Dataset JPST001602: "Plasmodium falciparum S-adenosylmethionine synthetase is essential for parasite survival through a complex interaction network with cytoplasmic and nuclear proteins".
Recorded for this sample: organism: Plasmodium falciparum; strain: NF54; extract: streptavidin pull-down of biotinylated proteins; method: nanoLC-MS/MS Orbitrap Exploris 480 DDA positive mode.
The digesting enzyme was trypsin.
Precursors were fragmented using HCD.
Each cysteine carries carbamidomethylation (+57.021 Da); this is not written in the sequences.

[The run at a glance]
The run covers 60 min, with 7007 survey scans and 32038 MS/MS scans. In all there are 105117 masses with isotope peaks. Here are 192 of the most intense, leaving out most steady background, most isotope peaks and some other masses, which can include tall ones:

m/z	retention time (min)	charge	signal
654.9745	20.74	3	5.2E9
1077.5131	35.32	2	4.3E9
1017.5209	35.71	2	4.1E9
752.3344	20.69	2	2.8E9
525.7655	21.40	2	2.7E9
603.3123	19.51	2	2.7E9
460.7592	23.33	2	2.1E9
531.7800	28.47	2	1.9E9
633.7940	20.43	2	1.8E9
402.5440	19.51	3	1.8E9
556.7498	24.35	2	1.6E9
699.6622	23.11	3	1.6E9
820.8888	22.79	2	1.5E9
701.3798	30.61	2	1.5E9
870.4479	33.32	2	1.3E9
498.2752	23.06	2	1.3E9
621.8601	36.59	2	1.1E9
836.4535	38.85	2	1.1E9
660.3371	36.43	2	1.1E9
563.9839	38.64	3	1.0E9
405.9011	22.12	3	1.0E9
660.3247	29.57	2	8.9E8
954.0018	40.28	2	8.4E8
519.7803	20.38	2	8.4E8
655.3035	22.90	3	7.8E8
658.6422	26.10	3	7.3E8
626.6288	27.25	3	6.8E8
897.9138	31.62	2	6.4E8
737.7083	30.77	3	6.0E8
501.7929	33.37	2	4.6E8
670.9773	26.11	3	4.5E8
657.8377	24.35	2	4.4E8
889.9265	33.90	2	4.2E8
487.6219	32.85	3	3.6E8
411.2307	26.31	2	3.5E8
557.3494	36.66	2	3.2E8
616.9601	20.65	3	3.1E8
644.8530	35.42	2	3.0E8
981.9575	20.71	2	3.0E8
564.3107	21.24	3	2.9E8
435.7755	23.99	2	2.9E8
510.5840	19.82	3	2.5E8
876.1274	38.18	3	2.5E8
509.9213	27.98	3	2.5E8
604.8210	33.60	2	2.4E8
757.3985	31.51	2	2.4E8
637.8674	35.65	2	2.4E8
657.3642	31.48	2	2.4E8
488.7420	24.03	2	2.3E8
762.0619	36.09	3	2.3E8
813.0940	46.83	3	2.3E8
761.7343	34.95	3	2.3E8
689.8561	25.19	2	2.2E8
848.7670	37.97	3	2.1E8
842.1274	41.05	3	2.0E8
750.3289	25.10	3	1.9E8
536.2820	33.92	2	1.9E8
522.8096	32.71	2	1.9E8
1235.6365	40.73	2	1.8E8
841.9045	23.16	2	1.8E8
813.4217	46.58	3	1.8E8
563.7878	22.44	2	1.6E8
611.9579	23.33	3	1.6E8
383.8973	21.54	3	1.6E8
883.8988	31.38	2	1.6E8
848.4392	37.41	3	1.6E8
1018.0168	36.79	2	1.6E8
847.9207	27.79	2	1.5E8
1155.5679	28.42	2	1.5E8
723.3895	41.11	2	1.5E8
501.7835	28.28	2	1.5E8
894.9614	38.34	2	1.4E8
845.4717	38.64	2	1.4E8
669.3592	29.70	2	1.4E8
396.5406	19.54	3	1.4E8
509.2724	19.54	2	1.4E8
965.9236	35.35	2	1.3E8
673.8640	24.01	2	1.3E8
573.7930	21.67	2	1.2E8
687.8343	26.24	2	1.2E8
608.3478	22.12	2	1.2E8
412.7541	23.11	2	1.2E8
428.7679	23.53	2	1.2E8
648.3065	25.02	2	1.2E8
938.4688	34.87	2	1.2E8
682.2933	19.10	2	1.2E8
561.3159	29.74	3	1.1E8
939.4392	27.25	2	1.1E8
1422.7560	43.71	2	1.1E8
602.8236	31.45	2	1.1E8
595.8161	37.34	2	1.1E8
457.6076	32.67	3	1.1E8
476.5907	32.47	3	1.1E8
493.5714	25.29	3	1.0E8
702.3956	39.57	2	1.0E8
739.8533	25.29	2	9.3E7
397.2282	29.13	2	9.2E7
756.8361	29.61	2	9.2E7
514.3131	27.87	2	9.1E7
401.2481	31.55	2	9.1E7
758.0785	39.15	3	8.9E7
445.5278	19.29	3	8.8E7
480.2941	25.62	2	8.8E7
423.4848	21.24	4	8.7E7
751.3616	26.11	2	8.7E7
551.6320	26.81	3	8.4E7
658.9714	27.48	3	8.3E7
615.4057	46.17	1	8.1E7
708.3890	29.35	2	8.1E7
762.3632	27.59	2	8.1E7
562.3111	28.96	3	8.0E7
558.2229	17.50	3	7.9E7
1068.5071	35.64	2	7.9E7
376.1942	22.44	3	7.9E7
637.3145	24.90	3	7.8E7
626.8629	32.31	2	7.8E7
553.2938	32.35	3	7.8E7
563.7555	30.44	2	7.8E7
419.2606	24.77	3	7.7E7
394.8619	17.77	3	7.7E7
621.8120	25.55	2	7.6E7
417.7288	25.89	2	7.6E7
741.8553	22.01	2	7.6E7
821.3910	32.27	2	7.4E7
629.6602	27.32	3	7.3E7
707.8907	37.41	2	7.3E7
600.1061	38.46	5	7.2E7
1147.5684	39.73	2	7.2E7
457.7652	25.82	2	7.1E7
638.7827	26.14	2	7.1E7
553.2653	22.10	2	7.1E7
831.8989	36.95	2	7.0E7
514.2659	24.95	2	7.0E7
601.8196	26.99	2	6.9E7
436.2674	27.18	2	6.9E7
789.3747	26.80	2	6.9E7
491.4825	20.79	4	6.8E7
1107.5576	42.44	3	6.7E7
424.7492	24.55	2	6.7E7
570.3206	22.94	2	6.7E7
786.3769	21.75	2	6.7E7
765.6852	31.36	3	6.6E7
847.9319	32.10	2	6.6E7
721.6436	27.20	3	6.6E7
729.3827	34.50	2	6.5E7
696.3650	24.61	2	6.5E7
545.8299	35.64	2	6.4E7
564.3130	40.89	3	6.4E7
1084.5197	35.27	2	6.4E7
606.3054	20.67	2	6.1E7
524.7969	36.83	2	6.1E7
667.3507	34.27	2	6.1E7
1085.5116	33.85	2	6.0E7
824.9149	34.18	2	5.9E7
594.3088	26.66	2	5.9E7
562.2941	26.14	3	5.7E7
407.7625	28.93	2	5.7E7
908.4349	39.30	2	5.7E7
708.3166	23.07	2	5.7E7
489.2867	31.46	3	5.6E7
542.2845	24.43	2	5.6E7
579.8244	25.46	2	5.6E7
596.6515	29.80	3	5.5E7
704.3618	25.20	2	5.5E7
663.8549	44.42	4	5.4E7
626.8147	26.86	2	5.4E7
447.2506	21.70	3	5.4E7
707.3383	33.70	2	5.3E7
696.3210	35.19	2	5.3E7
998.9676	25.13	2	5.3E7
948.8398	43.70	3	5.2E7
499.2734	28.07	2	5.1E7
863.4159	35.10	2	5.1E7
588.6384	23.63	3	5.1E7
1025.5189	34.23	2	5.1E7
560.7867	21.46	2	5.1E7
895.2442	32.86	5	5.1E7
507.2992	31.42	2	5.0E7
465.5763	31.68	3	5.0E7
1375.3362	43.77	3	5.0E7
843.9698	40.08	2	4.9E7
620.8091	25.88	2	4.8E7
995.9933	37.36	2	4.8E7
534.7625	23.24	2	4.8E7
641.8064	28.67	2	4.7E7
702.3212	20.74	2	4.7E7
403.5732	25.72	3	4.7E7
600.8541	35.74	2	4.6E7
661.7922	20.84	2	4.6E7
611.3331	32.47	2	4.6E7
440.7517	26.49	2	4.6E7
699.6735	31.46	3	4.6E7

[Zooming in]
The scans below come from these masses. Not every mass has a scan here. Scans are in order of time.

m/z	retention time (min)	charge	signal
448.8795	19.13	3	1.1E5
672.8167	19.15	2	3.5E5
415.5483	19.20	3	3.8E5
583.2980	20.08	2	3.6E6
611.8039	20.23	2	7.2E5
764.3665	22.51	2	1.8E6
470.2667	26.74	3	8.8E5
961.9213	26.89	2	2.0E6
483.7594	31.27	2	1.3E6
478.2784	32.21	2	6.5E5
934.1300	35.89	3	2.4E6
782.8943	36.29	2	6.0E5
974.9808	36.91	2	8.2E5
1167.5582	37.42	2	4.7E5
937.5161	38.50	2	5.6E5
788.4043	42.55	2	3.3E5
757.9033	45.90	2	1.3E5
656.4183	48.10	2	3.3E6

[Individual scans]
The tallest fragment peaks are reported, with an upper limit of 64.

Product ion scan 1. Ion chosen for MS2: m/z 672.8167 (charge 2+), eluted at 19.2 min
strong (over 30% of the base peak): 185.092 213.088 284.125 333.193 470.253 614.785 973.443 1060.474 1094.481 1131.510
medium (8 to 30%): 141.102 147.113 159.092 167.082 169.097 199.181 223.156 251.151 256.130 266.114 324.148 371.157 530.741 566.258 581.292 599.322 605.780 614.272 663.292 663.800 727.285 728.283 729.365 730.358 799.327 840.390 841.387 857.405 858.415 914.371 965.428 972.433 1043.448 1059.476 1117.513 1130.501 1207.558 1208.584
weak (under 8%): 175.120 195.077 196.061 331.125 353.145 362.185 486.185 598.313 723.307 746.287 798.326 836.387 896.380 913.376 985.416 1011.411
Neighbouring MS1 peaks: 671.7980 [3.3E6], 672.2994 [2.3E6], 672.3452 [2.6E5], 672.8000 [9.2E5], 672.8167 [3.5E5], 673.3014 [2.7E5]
Marked peaks: 175.120 [y1], 723.307 [y6], 836.387 [y7], 965.428 [y8], 1094.481 [y9], 1207.558 [y10], 251.151 [b2], 362.185 [b3-H2O], 223.156 [a2], 663.800 [parent-H2O²⁺]
Peptide candidates:
1) HLEEISNMSER (90%)
Looks chimeric with: DPASDQMQHWK, 2+, precursor 671.80. Ions: 147.113 [y1], 213.088 [b2], 284.125 [b3], 333.193 [y2], 371.157 [b4], 470.253 [y3], 486.185 [b5], 857.405 [y6], 972.433 [y7], 1130.501 [y9]

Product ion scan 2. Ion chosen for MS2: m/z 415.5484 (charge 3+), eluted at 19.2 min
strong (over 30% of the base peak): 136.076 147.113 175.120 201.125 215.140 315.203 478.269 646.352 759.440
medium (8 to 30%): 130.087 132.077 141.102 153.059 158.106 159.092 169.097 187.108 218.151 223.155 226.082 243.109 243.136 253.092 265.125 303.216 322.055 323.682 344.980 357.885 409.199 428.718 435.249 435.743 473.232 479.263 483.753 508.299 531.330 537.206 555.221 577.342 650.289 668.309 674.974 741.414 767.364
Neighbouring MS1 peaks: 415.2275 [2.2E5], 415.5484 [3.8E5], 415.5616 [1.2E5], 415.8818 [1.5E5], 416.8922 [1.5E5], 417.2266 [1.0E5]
Marked peaks: 147.113 [y1], 218.151 [y2], 315.203 [y3], 158.106 [y3²⁺], 478.269 [y4], 577.342 [y5], 555.221 [b5], 668.309 [b6], 767.364 [b7], 130.087 [y1-NH3], 201.125 [y2-NH3], 759.440 [y7-H2O], 226.082 [b2-H2O], 537.206 [b5-H2O], 650.289 [b6-H2O], 141.102 [int. PA-CO], 169.097 [int. PA], 136.076 [imm(Y)]
Peptide candidates:
1) DQHSSLVYPAK (99%)

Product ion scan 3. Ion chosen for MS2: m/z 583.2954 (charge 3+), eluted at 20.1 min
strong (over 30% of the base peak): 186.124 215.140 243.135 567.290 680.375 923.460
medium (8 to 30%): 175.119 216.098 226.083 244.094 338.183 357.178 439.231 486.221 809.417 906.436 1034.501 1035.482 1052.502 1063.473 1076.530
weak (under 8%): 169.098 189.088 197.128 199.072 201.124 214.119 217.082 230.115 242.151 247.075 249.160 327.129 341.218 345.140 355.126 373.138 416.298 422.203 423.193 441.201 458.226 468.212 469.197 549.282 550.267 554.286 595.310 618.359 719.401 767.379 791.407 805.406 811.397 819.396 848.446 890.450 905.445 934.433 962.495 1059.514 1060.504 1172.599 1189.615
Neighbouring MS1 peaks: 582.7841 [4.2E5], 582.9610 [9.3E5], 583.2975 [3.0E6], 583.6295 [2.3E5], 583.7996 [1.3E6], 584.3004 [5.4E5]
Marked peaks: 416.298 [y3], 618.359 [y5], 719.401 [y6], 848.446 [y7], 962.495 [y8], 1076.530 [y9], 1189.615 [y10], 595.310 [y10²⁺], 767.379 [y13²⁺], 214.119 [b2], 1059.514 [y9-NH3], 1172.599 [y10-NH3], 186.124 [a2]
Peptide candidates:
1) NVDTQINNETSDLRK at M+1 (90%)

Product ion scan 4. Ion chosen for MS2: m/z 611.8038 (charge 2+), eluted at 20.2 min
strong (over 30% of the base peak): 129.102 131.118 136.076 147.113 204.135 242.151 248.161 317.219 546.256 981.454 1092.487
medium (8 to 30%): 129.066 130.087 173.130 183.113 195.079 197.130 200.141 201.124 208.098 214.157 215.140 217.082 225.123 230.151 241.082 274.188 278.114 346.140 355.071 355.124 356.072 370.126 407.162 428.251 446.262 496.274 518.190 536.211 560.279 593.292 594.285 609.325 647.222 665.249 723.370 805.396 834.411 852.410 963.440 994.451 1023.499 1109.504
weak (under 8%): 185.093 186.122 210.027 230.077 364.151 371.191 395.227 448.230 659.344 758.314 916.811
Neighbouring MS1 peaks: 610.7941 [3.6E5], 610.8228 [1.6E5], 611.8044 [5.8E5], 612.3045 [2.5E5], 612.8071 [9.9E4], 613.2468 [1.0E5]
Marked peaks: 147.113 [y1], 204.135 [y2], 317.219 [y3], 446.262 [y4], 609.325 [y5], 723.370 [y6], 852.410 [y7], 981.454 [y8], 1109.504 [y9], 242.151 [b2], 371.191 [b3], 129.102 [y1-H2O], 130.087 [y1-NH3], 186.122 [y2-H2O], 428.251 [y4-H2O], 963.440 [y8-H2O], 1092.487 [y9-NH3], 546.256 [y9-H2O²⁺], 225.123 [b2-NH3], 214.157 [a2], 278.114 [int. NY], 136.076 [imm(Y)]
Peptide candidates:
1) LQEENYELGK (99%)

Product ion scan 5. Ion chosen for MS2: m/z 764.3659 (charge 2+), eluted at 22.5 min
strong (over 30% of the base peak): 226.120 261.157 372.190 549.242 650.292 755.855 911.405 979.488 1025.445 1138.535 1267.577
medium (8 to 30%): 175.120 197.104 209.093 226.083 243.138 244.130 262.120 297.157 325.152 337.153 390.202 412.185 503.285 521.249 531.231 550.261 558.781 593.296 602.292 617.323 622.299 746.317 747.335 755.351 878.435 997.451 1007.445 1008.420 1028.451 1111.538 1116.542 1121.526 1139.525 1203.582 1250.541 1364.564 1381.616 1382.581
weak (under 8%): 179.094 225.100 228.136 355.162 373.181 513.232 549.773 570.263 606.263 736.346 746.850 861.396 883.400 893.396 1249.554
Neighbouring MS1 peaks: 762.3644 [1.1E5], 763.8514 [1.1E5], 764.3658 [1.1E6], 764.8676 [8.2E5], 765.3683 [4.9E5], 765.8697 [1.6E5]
Marked peaks: 261.157 [y2], 390.202 [y3], 503.285 [y4], 617.323 [y5], 878.435 [y7], 979.488 [y8], 1116.542 [y9], 558.781 [y9²⁺], 1203.582 [y10], 602.292 [y10²⁺], 226.083 [b2], 325.152 [b3], 412.185 [b4], 549.242 [b5], 650.292 [b6], 911.405 [b8], 1025.445 [b9], 513.232 [b9²⁺], 1138.535 [b10], 1267.577 [b11], 1381.616 [b12], 244.130 [y2-NH3], 372.190 [y3-H2O], 549.773 [y9-H2O²⁺], 550.261 [y9-NH3²⁺], 593.296 [y10-H2O²⁺], 531.231 [b5-H2O], 746.317 [b7-H2O], 893.396 [b8-H2O], 1007.445 [b9-H2O], 1008.420 [b9-NH3], 1249.554 [b11-H2O], 1250.541 [b11-NH3], 297.157 [a3], 521.249 [a5], 622.299 [a6], 997.451 [a9], 755.351 [parent-H2O²⁺], 755.855 [parent-NH3²⁺], 197.104 [int. SH-CO], 225.100 [int. SH], 228.136 [int. NI], 262.120 [int. NF]
Peptide candidates:
1) [Gln->pyro-Glu]-QNVSHTNFNIENK (99%)

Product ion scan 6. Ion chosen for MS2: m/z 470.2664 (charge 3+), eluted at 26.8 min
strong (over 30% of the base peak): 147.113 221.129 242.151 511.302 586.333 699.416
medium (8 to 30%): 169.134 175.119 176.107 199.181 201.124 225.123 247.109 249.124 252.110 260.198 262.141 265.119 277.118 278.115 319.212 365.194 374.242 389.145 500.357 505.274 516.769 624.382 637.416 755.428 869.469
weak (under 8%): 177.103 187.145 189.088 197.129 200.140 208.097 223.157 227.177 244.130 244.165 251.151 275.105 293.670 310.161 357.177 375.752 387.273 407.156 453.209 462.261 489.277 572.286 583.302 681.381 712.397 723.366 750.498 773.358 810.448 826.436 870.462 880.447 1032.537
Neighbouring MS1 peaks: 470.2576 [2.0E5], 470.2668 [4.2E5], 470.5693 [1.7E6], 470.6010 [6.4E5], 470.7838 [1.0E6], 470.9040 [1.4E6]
Marked peaks: 147.113 [y1], 262.141 [y2], 462.261 [y4], 712.397 [y6], 826.436 [y7], 227.177 [b2], 244.130 [y2-H2O], 583.302 [y10-NH3²⁺], 199.181 [a2]
Peptide candidates:
1) ILQDINHLSIDK (90%)
Looks chimeric with: TFEYNMIHNIK, 3+, precursor 470.57. Ions: 249.124 [b2], 260.198 [y2], 374.242 [y3], 511.302 [y4], 624.382 [y5], 755.428 [y6], 869.469 [y7], 1032.537 [y8]

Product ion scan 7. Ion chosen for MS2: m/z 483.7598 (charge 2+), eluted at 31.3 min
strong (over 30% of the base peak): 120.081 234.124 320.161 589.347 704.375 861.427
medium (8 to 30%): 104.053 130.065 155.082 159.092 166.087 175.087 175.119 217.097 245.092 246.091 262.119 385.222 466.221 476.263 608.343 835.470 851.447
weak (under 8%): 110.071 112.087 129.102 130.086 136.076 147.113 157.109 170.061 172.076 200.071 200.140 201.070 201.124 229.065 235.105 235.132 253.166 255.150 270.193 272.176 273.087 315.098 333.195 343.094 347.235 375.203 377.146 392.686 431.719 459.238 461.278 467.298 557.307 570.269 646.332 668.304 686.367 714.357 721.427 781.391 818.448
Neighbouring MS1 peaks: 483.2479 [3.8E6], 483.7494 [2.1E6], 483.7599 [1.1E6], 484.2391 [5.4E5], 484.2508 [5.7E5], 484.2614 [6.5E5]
Marked peaks: 147.113 [y1], 461.278 [y4], 608.343 [y5], 721.427 [y6], 835.470 [y7], 246.091 [b2], 129.102 [y1-H2O], 130.086 [y1-NH3], 818.448 [y7-NH3], 229.065 [b2-NH3], 375.203 [int. NLF], 104.053 [imm(M)], 120.081 [imm(F)]
Peptide candidates:
1) MNLFNISK (99%)

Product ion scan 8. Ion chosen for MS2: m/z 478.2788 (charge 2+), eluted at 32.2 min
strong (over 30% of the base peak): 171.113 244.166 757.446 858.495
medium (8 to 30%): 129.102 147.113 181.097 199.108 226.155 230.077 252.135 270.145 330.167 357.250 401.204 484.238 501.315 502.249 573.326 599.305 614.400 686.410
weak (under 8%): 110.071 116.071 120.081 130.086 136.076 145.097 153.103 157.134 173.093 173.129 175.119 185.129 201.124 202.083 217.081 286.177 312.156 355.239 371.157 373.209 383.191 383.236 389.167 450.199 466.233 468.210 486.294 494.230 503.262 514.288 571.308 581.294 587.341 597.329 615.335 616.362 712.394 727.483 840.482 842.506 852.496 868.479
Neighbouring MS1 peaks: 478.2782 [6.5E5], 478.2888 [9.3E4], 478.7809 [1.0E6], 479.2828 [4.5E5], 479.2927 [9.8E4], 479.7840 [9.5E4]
Marked peaks: 147.113 [y1], 244.166 [y2], 373.209 [y3], 486.294 [y4], 712.394 [b6], 129.102 [y1-H2O], 130.086 [y1-NH3], 226.155 [y2-H2O]
Peptide candidates:
1) NLELIEPK (90%)
2) NLLEIEPK (5%)
These differ by one swap of neighbours.

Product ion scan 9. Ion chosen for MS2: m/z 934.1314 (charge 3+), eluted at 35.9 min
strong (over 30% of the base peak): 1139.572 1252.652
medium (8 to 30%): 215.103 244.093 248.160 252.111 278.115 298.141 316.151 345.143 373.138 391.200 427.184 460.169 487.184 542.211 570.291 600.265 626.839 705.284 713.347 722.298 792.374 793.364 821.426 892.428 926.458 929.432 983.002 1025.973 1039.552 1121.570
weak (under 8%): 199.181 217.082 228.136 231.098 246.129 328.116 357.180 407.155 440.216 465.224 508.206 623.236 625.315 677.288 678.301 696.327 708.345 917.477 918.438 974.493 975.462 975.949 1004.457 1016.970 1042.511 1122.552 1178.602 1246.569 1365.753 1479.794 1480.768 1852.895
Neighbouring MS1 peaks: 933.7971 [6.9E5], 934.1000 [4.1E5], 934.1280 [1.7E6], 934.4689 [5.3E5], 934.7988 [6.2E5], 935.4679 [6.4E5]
Marked peaks: no assignments
Peptide candidates: no confident match

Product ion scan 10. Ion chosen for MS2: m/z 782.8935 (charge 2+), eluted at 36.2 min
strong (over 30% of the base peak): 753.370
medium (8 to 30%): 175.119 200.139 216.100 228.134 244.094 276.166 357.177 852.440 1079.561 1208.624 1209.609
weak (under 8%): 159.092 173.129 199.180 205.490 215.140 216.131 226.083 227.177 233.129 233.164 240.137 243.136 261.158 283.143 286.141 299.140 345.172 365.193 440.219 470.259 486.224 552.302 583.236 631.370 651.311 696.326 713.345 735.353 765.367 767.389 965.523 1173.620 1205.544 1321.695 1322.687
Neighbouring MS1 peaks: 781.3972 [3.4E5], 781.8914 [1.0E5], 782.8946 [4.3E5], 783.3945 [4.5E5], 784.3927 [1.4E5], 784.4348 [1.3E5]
Marked peaks: 175.119 [y1], 753.370 [y6], 852.440 [y7], 965.523 [y8], 1079.561 [y9], 1208.624 [y10], 1321.695 [y11], 244.094 [b2], 357.177 [b3], 486.224 [b4], 713.345 [b6], 226.083 [b2-H2O], 583.236 [b5-NH3], 696.326 [b6-NH3], 216.100 [a2], 200.139 [int. NL-CO], 215.140 [int. EL-CO], 228.134 [int. NL], 243.136 [int. EL], 470.259 [int. LENL], 1322.687 [y11 M+1]
Peptide candidates:
1) NELENLVPYFNGR (99%)

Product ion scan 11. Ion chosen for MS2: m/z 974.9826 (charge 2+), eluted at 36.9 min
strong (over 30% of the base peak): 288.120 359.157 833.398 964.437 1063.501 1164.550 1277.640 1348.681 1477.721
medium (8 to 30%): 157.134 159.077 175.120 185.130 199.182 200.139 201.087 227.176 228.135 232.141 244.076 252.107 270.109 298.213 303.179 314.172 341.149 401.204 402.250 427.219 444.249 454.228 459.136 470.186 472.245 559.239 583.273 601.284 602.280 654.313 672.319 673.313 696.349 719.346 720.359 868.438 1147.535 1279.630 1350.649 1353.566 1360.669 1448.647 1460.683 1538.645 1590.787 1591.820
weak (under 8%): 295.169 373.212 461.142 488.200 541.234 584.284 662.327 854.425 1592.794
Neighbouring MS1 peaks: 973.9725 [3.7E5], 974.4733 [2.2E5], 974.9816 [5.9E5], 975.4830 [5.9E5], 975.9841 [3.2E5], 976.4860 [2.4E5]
Marked peaks: 175.120 [y1], 232.141 [y2], 303.179 [y3], 402.250 [y4], 662.327 [y6], 719.346 [y7], 833.398 [y8], 964.437 [y9], 1063.501 [y10], 1164.550 [y11], 1277.640 [y12], 1348.681 [y13], 1477.721 [y14], 1590.787 [y15], 159.077 [b2], 288.120 [b3], 359.157 [b4], 472.245 [b5], 601.284 [b6], 672.319 [b7], 1147.535 [y11-NH3], 1460.683 [y14-NH3], 270.109 [b3-H2O], 341.149 [b4-H2O], 454.228 [b5-H2O], 583.273 [b6-H2O], 654.313 [b7-H2O], 868.438 [b9-H2O], 444.249 [a5], 157.134 [int. AI-CO], 185.130 [int. AI], 201.087 [int. EA], 228.135 [int. VAG], 314.172 [int. EAI], 401.204 [int. SEAI]
Peptide candidates:
1) ASEAIEALTVMNGMEVAGR (99%)

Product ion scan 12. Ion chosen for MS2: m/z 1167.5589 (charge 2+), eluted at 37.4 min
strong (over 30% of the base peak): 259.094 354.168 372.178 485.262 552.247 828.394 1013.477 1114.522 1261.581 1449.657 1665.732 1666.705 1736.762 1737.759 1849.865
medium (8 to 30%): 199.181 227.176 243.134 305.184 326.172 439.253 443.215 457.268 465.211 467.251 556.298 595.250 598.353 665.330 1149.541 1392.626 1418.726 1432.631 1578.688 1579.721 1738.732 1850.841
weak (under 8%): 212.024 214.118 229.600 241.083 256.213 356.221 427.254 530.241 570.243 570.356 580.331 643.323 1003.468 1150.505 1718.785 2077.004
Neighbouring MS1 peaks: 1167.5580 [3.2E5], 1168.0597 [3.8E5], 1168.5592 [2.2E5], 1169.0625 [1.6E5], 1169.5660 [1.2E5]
Marked peaks: 305.184 [y3], 465.211 [y4], 552.247 [y5], 665.330 [y6], 828.394 [y7], 1013.477 [y9], 1114.522 [y10], 1261.581 [y11], 1392.626 [y12], 1449.657 [y13], 1578.688 [y14], 1665.732 [y15], 1736.762 [y16], 1849.865 [y17], 259.094 [b2], 372.178 [b3], 485.262 [b4], 598.353 [b5], 1432.631 [y13-NH3], 241.083 [b2-H2O], 354.168 [b3-H2O], 467.251 [b4-H2O], 580.331 [b5-H2O], 457.268 [a4], 199.181 [int. LI-CO], 227.176 [int. LI], 243.134 [int. EL], 356.221 [int. ELI], 1737.759 [y16 M+1]
Peptide candidates:
1) EELIIASEGMFTGQYISCGTK (99%)

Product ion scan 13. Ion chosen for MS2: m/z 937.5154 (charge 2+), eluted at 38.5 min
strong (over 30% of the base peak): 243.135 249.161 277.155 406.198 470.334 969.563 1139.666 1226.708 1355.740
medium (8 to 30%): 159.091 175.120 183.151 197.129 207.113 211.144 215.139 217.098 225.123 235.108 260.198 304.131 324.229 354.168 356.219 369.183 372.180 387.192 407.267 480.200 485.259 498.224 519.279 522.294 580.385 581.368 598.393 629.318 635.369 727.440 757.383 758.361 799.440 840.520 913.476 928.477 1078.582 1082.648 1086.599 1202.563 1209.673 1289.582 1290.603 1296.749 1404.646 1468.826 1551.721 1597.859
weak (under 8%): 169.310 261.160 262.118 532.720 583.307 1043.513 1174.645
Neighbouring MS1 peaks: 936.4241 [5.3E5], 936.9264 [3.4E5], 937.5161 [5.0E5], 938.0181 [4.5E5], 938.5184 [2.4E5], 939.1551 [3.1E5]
Marked peaks: 260.198 [y2], 470.334 [y4], 598.393 [y5], 727.440 [y6], 840.520 [y7], 969.563 [y8], 1082.648 [y9], 1139.666 [y10], 1226.708 [y11], 1355.740 [y12], 1468.826 [y13], 1597.859 [y14], 799.440 [y14²⁺], 277.155 [b2], 406.198 [b3], 519.279 [b4], 581.368 [y5-NH3], 1209.673 [y11-NH3], 249.161 [a2], 183.151 [int. PL-CO], 211.144 [int. PL], 215.139 [int. LE-CO], 225.123 [int. LE-H2O], 243.135 [int. LE], 324.229 [int. PLI], 354.168 [int. ELE-H2O], 356.219 [int. LEL], 372.180 [int. ELE], 485.259 [int. LELE]
Peptide candidates:
1) YLELESGIELEQPLIK (99%)

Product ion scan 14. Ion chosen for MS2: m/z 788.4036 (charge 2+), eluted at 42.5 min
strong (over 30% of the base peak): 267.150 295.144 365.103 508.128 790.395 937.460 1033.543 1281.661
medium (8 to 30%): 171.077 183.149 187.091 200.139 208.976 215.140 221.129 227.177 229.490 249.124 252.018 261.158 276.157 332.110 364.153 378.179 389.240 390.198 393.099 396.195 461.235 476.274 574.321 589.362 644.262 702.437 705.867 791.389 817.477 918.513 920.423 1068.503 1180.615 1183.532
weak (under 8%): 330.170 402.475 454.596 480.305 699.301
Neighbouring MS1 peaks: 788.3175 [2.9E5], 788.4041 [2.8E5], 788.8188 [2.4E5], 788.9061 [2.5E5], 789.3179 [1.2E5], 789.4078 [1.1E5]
Marked peaks: 276.157 [y2], 389.240 [y3], 476.274 [y4], 589.362 [y5], 702.437 [y6], 817.477 [y7], 918.513 [y8], 1033.543 [y9], 1180.615 [y10], 1281.661 [y11], 295.144 [b2], 396.195 [b3], 705.867 [y12-H2O²⁺], 378.179 [b3-H2O], 267.150 [a2], 221.129 [int. FT-CO], 227.177 [int. LL], 249.124 [int. FT], 332.110 [int. DTD], 364.153 [int. TFD]
Peptide candidates:
1) FFTFDTDLLSIEK (99%)

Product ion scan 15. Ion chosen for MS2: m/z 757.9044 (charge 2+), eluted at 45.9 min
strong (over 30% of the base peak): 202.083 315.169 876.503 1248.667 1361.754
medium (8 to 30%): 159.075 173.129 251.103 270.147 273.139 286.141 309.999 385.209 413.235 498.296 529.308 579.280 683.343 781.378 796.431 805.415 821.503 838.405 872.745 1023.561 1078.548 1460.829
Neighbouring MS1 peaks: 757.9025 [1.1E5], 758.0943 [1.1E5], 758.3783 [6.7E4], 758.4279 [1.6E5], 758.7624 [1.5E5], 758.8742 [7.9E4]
Marked peaks: 683.343 [y5], 796.431 [y6], 1023.561 [y8], 251.103 [b2]
Peptide candidates:
1) YSIQNIIYEMIK (90%)

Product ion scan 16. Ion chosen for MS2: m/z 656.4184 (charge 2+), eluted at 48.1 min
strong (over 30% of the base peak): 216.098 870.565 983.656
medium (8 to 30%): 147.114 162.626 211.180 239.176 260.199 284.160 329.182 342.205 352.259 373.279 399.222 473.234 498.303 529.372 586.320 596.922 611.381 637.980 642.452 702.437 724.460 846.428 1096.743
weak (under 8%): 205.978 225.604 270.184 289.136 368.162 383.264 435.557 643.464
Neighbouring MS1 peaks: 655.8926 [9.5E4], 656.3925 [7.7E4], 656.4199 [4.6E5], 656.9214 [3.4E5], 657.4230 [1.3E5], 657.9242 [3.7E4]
Marked peaks: 147.114 [y1], 260.199 [y2], 373.279 [y3], 529.372 [y5], 642.452 [y6], 870.565 [y8], 983.656 [y9], 1096.743 [y10], 216.098 [b2], 329.182 [b3], 270.184 [int. LGV], 342.205 [int. LLD], 383.264 [int. ILGV], 399.222 [int. DILG]
Peptide candidates:
1) TNLLDILGVLIK (99%)

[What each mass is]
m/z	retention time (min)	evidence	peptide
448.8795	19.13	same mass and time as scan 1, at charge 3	HLEEISNMSER
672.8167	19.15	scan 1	HLEEISNMSER
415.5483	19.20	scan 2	DQHSSLVYPAK
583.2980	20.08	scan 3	NVDTQINNETSDLRK at M+1
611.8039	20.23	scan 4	LQEENYELGK
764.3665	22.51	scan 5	[Gln->pyro-Glu]-QNVSHTNFNIENK
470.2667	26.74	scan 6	ILQDINHLSIDK
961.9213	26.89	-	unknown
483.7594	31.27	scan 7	MNLFNISK
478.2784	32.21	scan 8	NLELIEPK
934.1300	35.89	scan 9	unknown
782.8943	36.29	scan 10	NELENLVPYFNGR
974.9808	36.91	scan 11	ASEAIEALTVMNGMEVAGR
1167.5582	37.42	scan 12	EELIIASEGMFTGQYISCGTK
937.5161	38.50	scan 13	YLELESGIELEQPLIK
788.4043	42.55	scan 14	FFTFDTDLLSIEK
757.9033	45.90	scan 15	YSIQNIIYEMIK
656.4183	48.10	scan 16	TNLLDILGVLIK